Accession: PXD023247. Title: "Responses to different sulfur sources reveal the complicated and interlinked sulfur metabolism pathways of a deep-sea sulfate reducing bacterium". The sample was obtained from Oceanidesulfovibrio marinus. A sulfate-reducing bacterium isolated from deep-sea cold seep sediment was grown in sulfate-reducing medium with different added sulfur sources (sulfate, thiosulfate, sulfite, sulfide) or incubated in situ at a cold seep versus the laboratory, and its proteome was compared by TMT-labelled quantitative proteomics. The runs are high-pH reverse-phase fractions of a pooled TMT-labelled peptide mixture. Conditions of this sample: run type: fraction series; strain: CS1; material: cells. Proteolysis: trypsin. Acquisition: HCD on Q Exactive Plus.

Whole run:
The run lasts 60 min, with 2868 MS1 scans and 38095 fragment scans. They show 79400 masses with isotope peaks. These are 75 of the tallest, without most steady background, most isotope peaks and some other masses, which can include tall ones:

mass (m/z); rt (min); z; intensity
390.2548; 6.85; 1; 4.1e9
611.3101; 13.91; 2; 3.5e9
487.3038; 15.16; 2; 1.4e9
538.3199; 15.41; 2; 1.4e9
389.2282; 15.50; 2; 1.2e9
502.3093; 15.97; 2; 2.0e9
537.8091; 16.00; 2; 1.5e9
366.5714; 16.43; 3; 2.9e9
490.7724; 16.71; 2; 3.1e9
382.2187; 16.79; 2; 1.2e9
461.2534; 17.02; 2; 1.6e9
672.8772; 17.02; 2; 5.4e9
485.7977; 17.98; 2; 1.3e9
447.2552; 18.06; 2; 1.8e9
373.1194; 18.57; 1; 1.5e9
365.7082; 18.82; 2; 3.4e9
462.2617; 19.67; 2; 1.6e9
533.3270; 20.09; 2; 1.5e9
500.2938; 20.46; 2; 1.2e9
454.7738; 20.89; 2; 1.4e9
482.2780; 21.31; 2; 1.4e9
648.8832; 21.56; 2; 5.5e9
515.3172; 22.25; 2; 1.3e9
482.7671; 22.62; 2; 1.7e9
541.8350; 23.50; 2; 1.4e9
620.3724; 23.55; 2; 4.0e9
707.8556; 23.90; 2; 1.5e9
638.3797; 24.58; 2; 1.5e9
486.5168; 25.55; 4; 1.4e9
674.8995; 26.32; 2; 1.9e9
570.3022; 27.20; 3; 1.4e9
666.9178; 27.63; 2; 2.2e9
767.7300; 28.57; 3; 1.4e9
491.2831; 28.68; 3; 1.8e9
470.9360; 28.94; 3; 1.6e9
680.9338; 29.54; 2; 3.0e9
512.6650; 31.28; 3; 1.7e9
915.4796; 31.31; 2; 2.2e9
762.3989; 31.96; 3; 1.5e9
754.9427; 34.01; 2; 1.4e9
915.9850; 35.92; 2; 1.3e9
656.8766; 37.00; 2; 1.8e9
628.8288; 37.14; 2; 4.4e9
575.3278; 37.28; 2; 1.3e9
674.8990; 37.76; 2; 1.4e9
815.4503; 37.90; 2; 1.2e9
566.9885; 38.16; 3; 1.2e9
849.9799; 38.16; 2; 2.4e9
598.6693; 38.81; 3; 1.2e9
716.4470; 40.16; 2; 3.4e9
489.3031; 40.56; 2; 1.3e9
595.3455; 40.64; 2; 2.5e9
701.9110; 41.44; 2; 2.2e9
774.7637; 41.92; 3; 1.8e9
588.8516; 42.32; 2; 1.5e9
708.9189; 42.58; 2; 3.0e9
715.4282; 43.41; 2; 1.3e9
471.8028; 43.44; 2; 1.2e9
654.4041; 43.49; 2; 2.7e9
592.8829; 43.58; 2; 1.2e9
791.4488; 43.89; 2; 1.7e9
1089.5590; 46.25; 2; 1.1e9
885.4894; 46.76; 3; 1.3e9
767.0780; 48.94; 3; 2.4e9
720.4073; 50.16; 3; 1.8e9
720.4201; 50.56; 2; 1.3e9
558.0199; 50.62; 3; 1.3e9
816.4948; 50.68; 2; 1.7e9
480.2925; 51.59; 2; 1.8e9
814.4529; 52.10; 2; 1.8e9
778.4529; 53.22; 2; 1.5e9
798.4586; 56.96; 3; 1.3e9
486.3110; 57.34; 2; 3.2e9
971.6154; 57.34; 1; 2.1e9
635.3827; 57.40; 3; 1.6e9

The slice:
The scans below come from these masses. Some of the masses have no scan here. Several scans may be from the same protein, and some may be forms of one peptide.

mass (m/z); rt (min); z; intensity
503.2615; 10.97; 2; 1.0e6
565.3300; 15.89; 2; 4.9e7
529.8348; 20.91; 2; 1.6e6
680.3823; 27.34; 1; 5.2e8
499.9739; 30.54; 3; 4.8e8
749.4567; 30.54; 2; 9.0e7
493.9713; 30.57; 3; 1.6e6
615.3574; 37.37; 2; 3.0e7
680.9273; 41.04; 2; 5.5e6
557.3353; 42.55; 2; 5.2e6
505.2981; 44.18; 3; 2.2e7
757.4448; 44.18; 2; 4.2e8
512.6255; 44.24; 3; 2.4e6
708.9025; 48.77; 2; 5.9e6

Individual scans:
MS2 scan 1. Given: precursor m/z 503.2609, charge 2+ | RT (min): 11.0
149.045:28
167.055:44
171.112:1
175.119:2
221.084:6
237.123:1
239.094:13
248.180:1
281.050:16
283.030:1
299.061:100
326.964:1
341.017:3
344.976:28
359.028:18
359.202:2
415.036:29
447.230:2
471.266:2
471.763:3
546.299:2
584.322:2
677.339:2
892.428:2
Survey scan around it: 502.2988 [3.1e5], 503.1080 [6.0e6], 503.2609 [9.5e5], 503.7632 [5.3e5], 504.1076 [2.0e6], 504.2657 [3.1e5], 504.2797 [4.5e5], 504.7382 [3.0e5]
Assignments: 171.112: b(2) | 175.119: y(1) | 447.230: y(4) | 546.299: y(5) | 677.339: y(6) | 892.428: y(9)
Possible identities: {"LGGTMVSNAR": "90%"}
Source protein: Uncharacterized protein (DQK91_20660, A0A6P1ZBL2)

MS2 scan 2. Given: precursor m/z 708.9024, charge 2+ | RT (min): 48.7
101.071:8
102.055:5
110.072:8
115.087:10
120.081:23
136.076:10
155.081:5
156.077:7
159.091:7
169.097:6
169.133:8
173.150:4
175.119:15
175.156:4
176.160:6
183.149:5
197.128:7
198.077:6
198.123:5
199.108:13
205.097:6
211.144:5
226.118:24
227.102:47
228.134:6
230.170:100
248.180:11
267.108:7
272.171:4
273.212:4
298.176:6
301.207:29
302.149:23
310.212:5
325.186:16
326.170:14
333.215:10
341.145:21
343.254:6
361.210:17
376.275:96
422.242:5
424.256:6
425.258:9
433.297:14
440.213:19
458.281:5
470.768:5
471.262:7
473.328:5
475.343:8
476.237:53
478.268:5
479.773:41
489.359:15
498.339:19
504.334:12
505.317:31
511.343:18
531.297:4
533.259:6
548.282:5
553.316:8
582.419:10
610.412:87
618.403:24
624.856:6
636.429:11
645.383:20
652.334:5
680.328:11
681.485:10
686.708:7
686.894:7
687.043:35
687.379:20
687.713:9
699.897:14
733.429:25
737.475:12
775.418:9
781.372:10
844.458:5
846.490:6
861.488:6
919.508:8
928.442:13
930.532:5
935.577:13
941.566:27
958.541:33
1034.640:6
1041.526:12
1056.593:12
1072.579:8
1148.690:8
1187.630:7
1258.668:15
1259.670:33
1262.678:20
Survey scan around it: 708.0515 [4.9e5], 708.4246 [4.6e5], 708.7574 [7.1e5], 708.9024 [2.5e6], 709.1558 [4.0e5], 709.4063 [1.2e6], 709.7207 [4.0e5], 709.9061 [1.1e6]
Assignments: 120.081: immonium F | 230.170: intact tag | 333.215: a(1) | 361.210: b(1) | 376.275: y(1) | 476.237: b(2) | 489.359: y(2) | 533.259: b(3) | 636.429: y(3) | 652.334: a(4) | 680.328: b(4) | 699.897: parent-H2O^2 | 737.475: y(4) | 781.372: b(5) | 928.442: b(6) | 941.566: y(6) | 1041.526: b(7) | 1056.593: y(7)
Possible identities: {"(tmt)-MDGFTFIK(tmt)": "99%"}
Source protein: Response regulator (DQK91_12890, A0A6P1ZEL6)

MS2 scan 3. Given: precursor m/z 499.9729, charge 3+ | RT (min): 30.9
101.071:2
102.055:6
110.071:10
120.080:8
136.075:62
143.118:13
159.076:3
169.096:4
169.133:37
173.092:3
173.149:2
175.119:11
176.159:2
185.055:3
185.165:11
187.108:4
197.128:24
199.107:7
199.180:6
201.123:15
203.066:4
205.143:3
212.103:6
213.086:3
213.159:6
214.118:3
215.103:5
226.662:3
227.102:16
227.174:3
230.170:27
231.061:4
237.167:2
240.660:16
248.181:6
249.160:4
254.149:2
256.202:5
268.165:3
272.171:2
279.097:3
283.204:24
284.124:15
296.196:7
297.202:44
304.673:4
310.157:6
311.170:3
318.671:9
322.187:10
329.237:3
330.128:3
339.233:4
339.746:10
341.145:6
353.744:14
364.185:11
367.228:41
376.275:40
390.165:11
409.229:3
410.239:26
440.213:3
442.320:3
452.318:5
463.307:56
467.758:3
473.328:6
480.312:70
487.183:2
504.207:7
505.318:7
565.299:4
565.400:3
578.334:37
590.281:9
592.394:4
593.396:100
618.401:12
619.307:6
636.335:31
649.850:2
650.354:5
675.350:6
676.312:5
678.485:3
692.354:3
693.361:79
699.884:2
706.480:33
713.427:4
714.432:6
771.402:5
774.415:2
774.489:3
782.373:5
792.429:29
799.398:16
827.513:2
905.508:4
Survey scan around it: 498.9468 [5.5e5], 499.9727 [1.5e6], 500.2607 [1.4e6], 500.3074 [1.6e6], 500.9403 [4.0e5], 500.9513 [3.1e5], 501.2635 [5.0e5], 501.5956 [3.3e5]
Assignments: 110.071: immonium H | 185.055: internal-DS-H2O | 185.165: internal-IV-CO | 187.108: internal-VD-CO | 199.180: internal-IL-CO | 203.066: internal-DS | 213.159: internal-IV | 215.103: internal-VD | 227.174: internal-IL | 230.170: intact tag | 231.061: internal-DD | 240.660: b(2)^2 | 297.202: b(3)^2 | 330.128: internal-VDD | 339.233: a(1) | 353.744: b(4)^2 | 367.228: b(1) | 376.275: y(1) | 452.318: a(2) | 463.307: y(2) | 480.312: b(2) | 565.400: a(3) | 578.334: y(3) | 593.396: b(3) | 675.350: y(4)-H2O | 678.485: a(4) | 693.361: y(4) | 706.480: b(4) | 774.415: y(5)-H2O | 792.429: y(5) | 905.508: y(6)
Possible identities: {"(tmt)-HILIVDDSK(tmt)": "99%"}
Source protein: Response regulator (DQK91_12890, A0A6P1ZEL6)

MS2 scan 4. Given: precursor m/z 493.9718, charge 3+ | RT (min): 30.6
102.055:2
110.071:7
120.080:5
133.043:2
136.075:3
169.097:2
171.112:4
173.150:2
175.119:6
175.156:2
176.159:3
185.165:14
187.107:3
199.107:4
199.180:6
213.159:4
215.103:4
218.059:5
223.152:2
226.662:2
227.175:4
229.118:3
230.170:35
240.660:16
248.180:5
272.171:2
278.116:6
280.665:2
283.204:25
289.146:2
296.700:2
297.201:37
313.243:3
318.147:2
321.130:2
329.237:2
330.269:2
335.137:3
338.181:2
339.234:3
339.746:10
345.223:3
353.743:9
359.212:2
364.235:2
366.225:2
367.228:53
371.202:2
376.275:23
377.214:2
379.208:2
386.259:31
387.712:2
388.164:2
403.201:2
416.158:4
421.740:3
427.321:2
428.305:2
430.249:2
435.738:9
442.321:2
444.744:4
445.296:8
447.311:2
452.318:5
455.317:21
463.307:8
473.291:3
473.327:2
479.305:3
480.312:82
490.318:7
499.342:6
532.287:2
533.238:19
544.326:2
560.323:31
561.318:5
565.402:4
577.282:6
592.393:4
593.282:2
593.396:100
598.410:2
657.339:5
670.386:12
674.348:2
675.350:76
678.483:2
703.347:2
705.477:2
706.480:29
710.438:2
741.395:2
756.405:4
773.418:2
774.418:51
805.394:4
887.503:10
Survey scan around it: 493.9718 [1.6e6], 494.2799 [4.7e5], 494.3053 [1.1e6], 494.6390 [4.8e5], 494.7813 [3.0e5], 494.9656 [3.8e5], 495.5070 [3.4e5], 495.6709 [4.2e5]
Relative to scan 3, the neutral mass is about 18.00 Da lighter. The peaks in common include that scan's b(2), b(2)^2, b(3), b(3)^2, b(4), b(4)^2, y(1) and y(2). Shifted by that mass: scan 3's y(3) to 560.323, y(4) to 675.350, y(5) to 774.418, y(6) to 887.503.
Assignments: 110.071: immonium H | 185.165: internal-IV-CO | 187.107: internal-VD-CO | 199.180: internal-IL-CO | 213.159: internal-IV | 215.103: internal-VD | 223.152: y(2)-H2O^2 | 227.175: internal-IL | 230.170: intact tag | 240.660: b(2)^2 | 280.665: y(3)^2 | 297.201: b(3)^2 | 338.181: y(4)^2 | 339.234: a(1) | 353.743: b(4)^2 | 367.228: b(1) | 376.275: y(1) | 387.712: y(5)^2 | 435.738: y(6)-NH3^2 | 445.296: y(2)-H2O | 452.318: a(2) | 463.307: y(2) | 480.312: b(2) | 560.323: y(3) | 565.402: a(3) | 593.396: b(3) | 657.339: y(4)-H2O | 675.350: y(4) | 678.483: a(4) | 706.480: b(4) | 756.405: y(5)-H2O | 774.418: y(5) | 887.503: y(6)
Possible identities: {"(tmt)-HILIVDD(-h2o)SK(tmt)": "75%", "(tmt)-HILIVDDS(-h2o)K(tmt)": "15%"}
The peaks do not settle the modification site.
Source protein: Response regulator (DQK91_12890, A0A6P1ZEL6)

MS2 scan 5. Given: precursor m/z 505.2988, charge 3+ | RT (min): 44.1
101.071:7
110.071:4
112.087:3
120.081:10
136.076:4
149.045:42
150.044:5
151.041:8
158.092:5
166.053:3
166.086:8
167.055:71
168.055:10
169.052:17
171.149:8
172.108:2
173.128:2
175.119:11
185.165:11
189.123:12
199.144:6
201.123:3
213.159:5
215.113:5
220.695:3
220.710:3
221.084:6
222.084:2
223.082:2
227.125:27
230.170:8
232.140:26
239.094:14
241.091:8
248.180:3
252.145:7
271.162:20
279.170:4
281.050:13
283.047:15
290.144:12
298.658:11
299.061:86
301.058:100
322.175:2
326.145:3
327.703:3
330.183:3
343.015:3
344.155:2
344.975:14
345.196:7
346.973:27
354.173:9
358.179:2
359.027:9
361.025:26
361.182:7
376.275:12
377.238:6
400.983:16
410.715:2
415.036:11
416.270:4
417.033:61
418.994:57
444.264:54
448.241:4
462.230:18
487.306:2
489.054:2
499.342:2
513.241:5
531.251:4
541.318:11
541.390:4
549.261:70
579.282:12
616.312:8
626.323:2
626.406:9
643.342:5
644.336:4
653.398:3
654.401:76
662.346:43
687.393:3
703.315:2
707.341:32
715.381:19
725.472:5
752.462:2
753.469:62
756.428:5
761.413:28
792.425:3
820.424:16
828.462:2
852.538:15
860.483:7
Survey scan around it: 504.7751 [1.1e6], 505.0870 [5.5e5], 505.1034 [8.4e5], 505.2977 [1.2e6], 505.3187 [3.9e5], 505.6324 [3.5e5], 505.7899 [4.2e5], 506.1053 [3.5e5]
Assignments: 112.087: immonium R-NH3 | 158.092: y(1)-NH3 | 175.119: y(1) | 215.113: y(2)-NH3 | 230.170: intact tag | 232.140: y(2) | 344.155: y(3)-NH3 | 345.196: b(1) | 361.182: y(3) | 416.270: a(2) | 444.264: b(2) | 462.230: y(4) | 531.251: y(5)-H2O | 541.318: b(3) | 549.261: y(5) | 626.406: a(4) | 644.336: y(6)-H2O | 654.401: b(4) | 662.346: y(6) | 725.472: a(5) | 753.469: b(5) | 761.413: y(7) | 852.538: b(6) | 860.483: y(8)
Possible identities: {"(tmt)-DVPIVVLSTEGR": "99%"}
Source protein: Response regulator (DQK91_12890, A0A6P1ZEL6)

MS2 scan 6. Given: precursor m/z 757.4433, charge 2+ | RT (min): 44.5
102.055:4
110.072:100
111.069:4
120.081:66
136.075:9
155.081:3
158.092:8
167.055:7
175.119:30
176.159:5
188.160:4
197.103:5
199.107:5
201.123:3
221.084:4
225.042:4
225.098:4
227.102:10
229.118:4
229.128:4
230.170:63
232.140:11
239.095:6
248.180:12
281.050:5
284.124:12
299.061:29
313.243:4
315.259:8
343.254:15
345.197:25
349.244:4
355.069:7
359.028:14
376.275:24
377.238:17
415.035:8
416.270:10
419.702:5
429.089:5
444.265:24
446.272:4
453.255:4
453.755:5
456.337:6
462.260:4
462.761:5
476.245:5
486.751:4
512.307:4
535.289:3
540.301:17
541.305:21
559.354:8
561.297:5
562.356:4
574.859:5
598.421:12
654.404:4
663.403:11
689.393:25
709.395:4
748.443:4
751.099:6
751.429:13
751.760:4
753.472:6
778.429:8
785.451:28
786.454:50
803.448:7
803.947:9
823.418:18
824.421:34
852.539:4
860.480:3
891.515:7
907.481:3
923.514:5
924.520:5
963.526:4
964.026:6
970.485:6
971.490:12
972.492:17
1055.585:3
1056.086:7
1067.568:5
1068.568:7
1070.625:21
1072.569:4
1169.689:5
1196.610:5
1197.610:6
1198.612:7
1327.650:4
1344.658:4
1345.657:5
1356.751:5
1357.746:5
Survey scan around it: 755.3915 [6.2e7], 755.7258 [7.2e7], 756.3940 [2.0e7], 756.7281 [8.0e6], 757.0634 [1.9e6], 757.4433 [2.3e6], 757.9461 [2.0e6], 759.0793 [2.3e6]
Same neutral mass as scan 5, at another charge and at about the same time. Recurring here: that scan's b(1), b(2), b(4), b(5), b(6), y(1), y(2) and y(8).
Assignments: 102.055: immonium E | 158.092: y(1)-NH3 | 175.119: y(1) | 230.170: intact tag | 232.140: y(2) | 345.197: b(1) | 416.270: a(2) | 444.265: b(2) | 654.404: b(4) | 748.443: parent-H2O^2 | 753.472: b(5) | 852.539: b(6) | 860.480: y(8) | 1070.625: y(10) | 1169.689: y(11)
Possible identities: {"(tmt)-DVPIVVLSTEGR": "90%"}
Source protein: Response regulator (DQK91_12890, A0A6P1ZEL6)

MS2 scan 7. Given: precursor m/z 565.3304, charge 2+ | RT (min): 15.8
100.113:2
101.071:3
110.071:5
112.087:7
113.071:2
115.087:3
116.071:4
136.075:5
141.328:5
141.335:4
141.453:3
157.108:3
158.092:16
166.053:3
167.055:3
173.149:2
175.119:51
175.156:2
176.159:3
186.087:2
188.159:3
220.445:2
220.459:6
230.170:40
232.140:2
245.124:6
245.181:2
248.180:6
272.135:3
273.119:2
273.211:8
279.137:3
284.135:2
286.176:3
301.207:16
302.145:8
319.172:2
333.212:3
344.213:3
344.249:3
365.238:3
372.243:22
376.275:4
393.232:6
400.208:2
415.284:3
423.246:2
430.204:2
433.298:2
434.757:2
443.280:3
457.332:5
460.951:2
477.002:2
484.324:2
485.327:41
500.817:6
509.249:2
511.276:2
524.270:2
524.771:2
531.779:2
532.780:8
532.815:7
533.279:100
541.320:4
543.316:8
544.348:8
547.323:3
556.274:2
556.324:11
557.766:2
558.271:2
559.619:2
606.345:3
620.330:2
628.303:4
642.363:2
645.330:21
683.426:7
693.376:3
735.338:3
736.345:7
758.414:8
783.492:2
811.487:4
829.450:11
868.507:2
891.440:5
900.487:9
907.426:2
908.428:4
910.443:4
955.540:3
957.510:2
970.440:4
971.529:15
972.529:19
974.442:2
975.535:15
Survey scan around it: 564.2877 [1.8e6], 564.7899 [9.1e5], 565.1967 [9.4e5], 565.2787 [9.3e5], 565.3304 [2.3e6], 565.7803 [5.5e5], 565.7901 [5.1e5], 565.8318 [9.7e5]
Assignments: 101.071: immonium Q | 112.087: immonium R-NH3 | 157.108: y(1)-H2O | 158.092: y(1)-NH3 | 175.119: y(1) | 230.170: intact tag | 245.124: y(2)-NH3 | 273.119: internal-QGS | 273.211: a(1) | 301.207: b(1) | 302.145: y(3)-NH3 | 319.172: y(3) | 344.249: a(2) | 372.243: b(2) | 430.204: y(4)-NH3 | 457.332: a(3) | 485.327: b(3) | 556.324: parent-H2O^2 | 628.303: y(6)-NH3 | 645.330: y(6) | 683.426: b(5) | 758.414: y(7) | 783.492: a(6) | 811.487: b(6) | 829.450: y(8) | 868.507: b(7) | 955.540: b(8)
Possible identities: {"(tmt)-AALPTQGSR": "99%"}
Source protein: Uncharacterized protein (DQK91_20660, A0A6P1ZBL2)

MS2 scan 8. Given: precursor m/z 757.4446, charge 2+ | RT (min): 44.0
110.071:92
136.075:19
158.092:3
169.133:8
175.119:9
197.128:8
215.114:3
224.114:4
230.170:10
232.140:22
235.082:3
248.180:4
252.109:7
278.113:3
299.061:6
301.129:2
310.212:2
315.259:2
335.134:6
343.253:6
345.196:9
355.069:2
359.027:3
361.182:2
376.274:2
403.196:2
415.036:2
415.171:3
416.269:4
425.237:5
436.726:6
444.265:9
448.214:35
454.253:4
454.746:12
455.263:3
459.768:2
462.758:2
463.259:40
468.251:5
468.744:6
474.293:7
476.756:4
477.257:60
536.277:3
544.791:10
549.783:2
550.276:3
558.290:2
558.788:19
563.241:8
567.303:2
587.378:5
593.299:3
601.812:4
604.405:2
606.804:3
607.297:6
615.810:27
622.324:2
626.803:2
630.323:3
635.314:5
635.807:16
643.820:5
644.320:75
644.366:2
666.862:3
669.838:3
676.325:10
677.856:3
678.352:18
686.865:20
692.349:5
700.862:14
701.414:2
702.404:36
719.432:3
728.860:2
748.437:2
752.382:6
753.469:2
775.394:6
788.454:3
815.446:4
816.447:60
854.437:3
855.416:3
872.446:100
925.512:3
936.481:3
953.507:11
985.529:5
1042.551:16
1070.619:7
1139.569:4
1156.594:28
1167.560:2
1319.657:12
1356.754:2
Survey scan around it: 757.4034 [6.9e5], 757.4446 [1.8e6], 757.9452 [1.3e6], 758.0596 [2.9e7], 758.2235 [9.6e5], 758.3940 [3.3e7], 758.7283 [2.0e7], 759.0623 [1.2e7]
Same neutral mass as scan 5, in a different charge state and at about the same time. The peaks in common include that scan's b(1), b(2), b(5), y(1), y(2) and y(3).
Assignments: 158.092: y(1)-NH3 | 175.119: y(1) | 215.114: y(2)-NH3 | 230.170: intact tag | 232.140: y(2) | 345.196: b(1) | 361.182: y(3) | 416.269: a(2) | 444.265: b(2) | 748.437: parent-H2O^2 | 753.469: b(5) | 1070.619: y(10)
Possible identities: {"(tmt)-DVPIVVLSTEGR": "90%"}
Source protein: Response regulator (DQK91_12890, A0A6P1ZEL6)
Probably mixed in: (tmt)-LMLDNHYNGLPVIDSEGR [z=3] - 448.214: y(4) | 474.293: b(2) | 563.241: y(5) | 587.378: b(3) | 676.325: y(6) | 702.404: b(4) | 775.394: y(7) | 816.447: b(5) | 872.446: y(8) | 953.507: b(6) | 985.529: y(9) | 1042.551: y(10) | 1156.594: y(11) | 1319.657: y(12)

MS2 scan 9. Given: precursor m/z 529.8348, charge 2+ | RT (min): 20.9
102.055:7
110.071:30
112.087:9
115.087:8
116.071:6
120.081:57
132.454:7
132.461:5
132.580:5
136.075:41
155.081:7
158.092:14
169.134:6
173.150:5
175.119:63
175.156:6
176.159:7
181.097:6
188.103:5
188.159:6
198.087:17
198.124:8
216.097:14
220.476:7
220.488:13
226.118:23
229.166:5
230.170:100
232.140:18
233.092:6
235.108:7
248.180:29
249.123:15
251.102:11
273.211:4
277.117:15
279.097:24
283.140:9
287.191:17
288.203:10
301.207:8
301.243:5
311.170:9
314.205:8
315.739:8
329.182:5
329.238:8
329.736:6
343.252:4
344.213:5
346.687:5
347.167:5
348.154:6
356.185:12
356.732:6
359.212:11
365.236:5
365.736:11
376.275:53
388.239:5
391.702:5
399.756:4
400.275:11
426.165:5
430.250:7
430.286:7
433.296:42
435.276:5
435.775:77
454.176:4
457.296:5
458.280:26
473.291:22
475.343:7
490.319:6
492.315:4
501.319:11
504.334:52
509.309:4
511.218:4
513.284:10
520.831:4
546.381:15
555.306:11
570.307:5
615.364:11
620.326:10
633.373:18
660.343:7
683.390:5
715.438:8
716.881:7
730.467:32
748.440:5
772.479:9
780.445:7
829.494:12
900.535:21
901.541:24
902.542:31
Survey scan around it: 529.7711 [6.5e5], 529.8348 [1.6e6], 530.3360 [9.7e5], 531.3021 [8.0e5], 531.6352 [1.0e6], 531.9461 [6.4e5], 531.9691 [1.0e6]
Assignments: none
Possible identities: not identified

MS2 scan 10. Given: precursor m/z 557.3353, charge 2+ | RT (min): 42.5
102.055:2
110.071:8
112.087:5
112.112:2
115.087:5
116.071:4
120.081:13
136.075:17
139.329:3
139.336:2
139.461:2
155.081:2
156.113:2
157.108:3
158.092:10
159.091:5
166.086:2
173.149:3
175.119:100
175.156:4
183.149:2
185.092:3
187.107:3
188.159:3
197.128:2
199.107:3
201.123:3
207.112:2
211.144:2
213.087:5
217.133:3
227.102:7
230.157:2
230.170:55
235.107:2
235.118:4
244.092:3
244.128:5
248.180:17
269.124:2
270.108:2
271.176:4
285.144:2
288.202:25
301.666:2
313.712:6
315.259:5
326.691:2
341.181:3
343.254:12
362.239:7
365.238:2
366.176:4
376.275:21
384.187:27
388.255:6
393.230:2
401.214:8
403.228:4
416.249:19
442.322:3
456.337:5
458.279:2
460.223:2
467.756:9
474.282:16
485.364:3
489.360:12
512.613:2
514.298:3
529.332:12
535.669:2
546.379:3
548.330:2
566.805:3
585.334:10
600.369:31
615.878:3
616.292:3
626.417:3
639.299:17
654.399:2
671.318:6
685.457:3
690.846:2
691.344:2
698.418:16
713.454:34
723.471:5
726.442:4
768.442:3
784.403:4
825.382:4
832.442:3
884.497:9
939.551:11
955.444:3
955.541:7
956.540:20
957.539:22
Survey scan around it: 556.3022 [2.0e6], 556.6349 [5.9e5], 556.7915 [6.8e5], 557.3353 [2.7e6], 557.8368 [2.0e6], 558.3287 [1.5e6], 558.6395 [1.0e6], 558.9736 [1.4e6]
Assignments: 102.055: immonium E | 112.087: immonium R-NH3 | 157.108: y(1)-H2O | 158.092: y(1)-NH3 | 159.091: immonium W | 175.119: y(1) | 230.170: intact tag | 384.187: y(3)-NH3 | 388.255: a(1) | 401.214: y(3) | 416.249: b(1) | 514.298: y(4) | 529.332: b(2) | 548.330: parent-H2O^2 | 585.334: y(5) | 600.369: b(3) | 685.457: a(4) | 698.418: y(6) | 713.454: b(4) | 939.551: b(6)
Possible identities: {"(tmt)-WLALPER": "90%"}
Source protein: Uncharacterized protein (DQK91_20660, A0A6P1ZBL2)

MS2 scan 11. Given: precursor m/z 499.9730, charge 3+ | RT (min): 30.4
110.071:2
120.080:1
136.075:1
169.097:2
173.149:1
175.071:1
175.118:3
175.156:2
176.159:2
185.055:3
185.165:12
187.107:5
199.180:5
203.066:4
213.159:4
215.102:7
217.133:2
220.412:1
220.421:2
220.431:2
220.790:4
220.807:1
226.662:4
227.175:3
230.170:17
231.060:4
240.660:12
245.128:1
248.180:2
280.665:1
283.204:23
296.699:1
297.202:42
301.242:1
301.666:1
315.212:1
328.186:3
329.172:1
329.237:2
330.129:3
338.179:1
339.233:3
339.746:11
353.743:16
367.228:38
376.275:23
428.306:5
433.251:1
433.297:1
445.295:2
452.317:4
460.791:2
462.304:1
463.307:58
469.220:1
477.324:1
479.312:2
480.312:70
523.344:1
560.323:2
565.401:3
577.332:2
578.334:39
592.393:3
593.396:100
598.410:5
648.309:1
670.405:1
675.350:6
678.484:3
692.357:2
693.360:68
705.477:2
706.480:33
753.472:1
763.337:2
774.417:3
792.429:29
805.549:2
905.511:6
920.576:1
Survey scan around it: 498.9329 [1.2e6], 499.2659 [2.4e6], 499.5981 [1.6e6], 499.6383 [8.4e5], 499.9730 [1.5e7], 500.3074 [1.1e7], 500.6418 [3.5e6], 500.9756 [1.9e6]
The same precursor as scan 3. Shared peaks include that scan's b(4), b(4)^2, y(1), y(2), y(3), y(4), y(5) and y(6).
Assignments: 110.071: immonium H | 175.071: internal-DS-CO | 185.055: internal-DS-H2O | 185.165: internal-IV-CO | 187.107: internal-VD-CO | 199.180: internal-IL-CO | 203.066: internal-DS | 213.159: internal-IV | 215.102: internal-VD | 227.175: internal-IL | 230.170: intact tag | 231.060: internal-DD | 240.660: b(2)^2 | 280.665: y(3)-H2O^2 | 297.202: b(3)^2 | 328.186: internal-IVD | 330.129: internal-VDD | 338.179: y(4)-H2O^2 | 339.233: a(1) | 353.743: b(4)^2 | 367.228: b(1) | 376.275: y(1) | 445.295: y(2)-H2O | 452.317: a(2) | 460.791: b(6)^2 | 462.304: b(2)-H2O | 463.307: y(2) | 480.312: b(2) | 560.323: y(3)-H2O | 565.401: a(3) | 578.334: y(3) | 593.396: b(3) | 675.350: y(4)-H2O | 678.484: a(4) | 693.360: y(4) | 706.480: b(4) | 774.417: y(5)-H2O | 792.429: y(5) | 805.549: b(5) | 905.511: y(6) | 920.576: b(6)
Possible identities: {"(tmt)-HILIVDDSK(tmt)": "99%"}
Source protein: Response regulator (DQK91_12890, A0A6P1ZEL6)

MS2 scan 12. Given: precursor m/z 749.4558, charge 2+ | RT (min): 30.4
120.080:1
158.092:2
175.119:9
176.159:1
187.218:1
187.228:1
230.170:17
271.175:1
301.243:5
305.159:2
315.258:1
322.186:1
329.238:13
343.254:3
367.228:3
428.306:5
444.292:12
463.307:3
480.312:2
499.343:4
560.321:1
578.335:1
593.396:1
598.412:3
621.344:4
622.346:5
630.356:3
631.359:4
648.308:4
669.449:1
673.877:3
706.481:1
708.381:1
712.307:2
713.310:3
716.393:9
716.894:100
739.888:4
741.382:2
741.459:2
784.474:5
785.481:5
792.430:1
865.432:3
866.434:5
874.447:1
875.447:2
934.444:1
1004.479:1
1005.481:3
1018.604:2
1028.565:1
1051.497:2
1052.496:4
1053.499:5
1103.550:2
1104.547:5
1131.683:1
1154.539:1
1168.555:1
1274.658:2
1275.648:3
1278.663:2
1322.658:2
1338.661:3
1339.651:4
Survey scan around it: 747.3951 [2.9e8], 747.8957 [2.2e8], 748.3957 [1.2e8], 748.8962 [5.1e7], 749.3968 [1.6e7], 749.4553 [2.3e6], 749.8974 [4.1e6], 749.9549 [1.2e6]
The same neutral mass as scan 11, at another charge and at about the same time. Recurring here: that scan's b(1), b(2), b(3), b(4), y(2), y(3) and y(5).
Assignments: 230.170: intact tag | 367.228: b(1) | 463.307: y(2) | 480.312: b(2) | 560.321: y(3)-H2O | 578.335: y(3) | 593.396: b(3) | 706.481: b(4) | 792.430: y(5) | 1018.604: y(7) | 1131.683: y(8)
Possible identities: {"(tmt)-HILIVDDSK(tmt)": "90%"}
Source protein: Response regulator (DQK91_12890, A0A6P1ZEL6)
Probably mixed in: (tmt)-VVAVADNEM(ox)FR [z=2] - 175.119: y(1) | 322.186: y(2) | 428.306: b(2) | 499.343: b(3) | 598.412: b(4) | 669.449: b(5) | 712.307: y(5) | 784.474: b(6)

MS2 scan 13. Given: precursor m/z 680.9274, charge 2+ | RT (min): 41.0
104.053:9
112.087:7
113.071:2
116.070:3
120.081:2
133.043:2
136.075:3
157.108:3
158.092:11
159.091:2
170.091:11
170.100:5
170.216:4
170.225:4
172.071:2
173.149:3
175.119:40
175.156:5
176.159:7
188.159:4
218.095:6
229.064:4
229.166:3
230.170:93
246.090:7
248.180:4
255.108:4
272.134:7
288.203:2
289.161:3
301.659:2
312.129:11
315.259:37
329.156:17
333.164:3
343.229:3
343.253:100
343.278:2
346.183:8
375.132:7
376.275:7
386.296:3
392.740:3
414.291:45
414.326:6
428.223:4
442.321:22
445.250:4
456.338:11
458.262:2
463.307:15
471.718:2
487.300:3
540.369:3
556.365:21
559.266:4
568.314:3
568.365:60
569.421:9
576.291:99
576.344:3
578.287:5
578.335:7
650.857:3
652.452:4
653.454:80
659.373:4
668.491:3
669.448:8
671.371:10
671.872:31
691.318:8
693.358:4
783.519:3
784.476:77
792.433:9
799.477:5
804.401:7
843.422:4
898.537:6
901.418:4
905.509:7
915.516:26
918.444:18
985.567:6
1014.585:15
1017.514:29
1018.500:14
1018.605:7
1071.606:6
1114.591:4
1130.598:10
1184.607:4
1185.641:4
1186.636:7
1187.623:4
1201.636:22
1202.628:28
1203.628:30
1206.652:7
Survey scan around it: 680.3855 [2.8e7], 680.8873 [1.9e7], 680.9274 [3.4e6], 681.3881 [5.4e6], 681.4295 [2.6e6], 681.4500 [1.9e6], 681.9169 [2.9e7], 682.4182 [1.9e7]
Against scan 3, the neutral mass is about 137.06 Da lighter. The peaks in common include that scan's y(1), y(2), y(3), y(4), y(5) and y(6). Shifted by that mass: scan 3's b(2) to 343.253 (b(1) here), b(3) to 456.338 (b(2) here), b(4) to 569.421 (b(3) here).
Assignments: 230.170: intact tag | 315.259: a(1) | 343.253: b(1) | 376.275: y(1) | 456.338: b(2) | 463.307: y(2) | 569.421: b(3) | 578.335: y(3) | 668.491: b(4) | 693.358: y(4) | 783.519: b(5) | 792.433: y(5) | 898.537: b(6) | 905.509: y(6) | 985.567: b(7) | 1018.605: y(7)
Possible identities: {"(tmt)-ILIVDDSK(tmt)": "99%"}
Source protein: Response regulator (DQK91_12890, A0A6P1ZEL6)

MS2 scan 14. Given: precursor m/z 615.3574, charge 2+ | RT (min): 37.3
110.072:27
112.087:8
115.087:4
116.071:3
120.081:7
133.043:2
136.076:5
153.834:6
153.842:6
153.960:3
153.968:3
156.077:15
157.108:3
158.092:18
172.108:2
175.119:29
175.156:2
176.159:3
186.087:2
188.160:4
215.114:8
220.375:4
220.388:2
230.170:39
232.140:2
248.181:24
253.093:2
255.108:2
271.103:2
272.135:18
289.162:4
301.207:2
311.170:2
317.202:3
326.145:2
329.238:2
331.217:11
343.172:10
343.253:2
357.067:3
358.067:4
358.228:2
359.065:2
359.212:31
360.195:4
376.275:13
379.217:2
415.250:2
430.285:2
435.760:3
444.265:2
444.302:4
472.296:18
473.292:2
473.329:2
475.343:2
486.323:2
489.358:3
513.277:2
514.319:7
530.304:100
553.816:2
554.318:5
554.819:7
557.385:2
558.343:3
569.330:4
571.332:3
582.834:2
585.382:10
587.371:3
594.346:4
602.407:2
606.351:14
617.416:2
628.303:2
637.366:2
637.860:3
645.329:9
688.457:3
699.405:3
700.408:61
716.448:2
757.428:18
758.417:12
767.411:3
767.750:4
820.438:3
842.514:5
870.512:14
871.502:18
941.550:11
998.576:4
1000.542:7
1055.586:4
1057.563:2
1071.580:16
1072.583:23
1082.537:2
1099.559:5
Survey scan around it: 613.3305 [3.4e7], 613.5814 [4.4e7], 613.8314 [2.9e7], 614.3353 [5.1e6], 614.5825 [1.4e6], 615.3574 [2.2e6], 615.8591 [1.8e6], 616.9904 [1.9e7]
Assignments: 112.087: immonium R-NH3 | 157.108: y(1)-H2O | 158.092: y(1)-NH3 | 175.119: y(1) | 186.087: internal-AGG | 215.114: y(2)-NH3 | 230.170: intact tag | 232.140: y(2) | 272.135: y(3)-NH3 | 289.162: y(3) | 331.217: a(1) | 343.172: y(4)-NH3 | 359.212: b(1) | 360.195: y(4) | 444.302: a(2) | 472.296: b(2) | 513.277: y(6)-NH3 | 530.304: y(6) | 557.385: a(3) | 585.382: b(3) | 606.351: parent-H2O^2 | 628.303: y(7)-NH3 | 645.329: y(7) | 700.408: b(4) | 757.428: b(5) | 758.417: y(8) | 842.514: a(6) | 870.512: b(6) | 871.502: y(9) | 941.550: b(7) | 998.576: b(8) | 1055.586: b(9)
Possible identities: {"(tmt)-ELLDGLAGGR": "99%"}
Source protein: Uncharacterized protein (DQK91_20660, A0A6P1ZBL2)

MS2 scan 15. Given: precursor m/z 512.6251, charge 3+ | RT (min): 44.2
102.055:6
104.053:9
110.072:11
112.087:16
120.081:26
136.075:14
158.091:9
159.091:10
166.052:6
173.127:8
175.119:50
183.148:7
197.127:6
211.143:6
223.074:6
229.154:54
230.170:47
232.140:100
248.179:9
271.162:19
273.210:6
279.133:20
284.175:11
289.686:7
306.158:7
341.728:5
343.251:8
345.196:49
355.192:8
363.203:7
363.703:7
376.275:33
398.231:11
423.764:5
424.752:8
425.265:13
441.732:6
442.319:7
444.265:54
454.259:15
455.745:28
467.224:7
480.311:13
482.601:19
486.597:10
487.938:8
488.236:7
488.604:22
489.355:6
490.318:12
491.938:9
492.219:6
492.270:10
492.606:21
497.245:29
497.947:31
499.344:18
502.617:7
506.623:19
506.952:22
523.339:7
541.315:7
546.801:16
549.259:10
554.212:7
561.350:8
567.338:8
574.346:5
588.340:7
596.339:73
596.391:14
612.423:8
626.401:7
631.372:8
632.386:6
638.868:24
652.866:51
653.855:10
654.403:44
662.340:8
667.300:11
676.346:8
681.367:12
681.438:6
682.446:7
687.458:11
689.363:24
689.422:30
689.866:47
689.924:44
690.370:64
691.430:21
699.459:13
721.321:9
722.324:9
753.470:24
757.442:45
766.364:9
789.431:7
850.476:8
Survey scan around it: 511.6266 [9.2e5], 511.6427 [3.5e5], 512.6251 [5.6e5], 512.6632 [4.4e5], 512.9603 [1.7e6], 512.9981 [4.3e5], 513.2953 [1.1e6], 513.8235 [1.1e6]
Assignments: none
Possible identities: unassigned

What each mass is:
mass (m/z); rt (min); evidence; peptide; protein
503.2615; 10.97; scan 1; LGGTMVSNAR; Uncharacterized protein (A0A6P1ZBL2)
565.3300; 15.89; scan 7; (tmt)-AALPTQGSR; Uncharacterized protein (A0A6P1ZBL2)
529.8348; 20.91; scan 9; unknown; -
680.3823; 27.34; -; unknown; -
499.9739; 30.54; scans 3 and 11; (tmt)-HILIVDDSK(tmt); Response regulator (A0A6P1ZEL6)
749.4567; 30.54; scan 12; (tmt)-HILIVDDSK(tmt); Response regulator (A0A6P1ZEL6)
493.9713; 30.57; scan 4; (tmt)-HILIVDD(-h2o)SK(tmt) (site uncertain); Response regulator (A0A6P1ZEL6)
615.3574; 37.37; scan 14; (tmt)-ELLDGLAGGR; Uncharacterized protein (A0A6P1ZBL2)
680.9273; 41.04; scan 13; (tmt)-ILIVDDSK(tmt); Response regulator (A0A6P1ZEL6)
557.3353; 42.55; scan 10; (tmt)-WLALPER; Uncharacterized protein (A0A6P1ZBL2)
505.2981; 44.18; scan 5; (tmt)-DVPIVVLSTEGR; Response regulator (A0A6P1ZEL6)
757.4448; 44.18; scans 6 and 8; (tmt)-DVPIVVLSTEGR; Response regulator (A0A6P1ZEL6)
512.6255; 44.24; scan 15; unknown; -
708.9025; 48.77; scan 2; (tmt)-MDGFTFIK(tmt); Response regulator (A0A6P1ZEL6)

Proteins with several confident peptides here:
- Scans 1, 7, 10 and 14: 4 peptides of Uncharacterized protein (DQK91_20660, A0A6P1ZBL2). These scans cover residues 123-129, 151-160, 231-240 and 368-376 of its 402 residues.
- Scans 2, 3, 4, 5, 6, 8, 11, 12 and 13: 4 peptides of Response regulator (DQK91_12890, A0A6P1ZEL6). These scans cover residues 4-12, 60-67 and 77-88 of its 122 residues.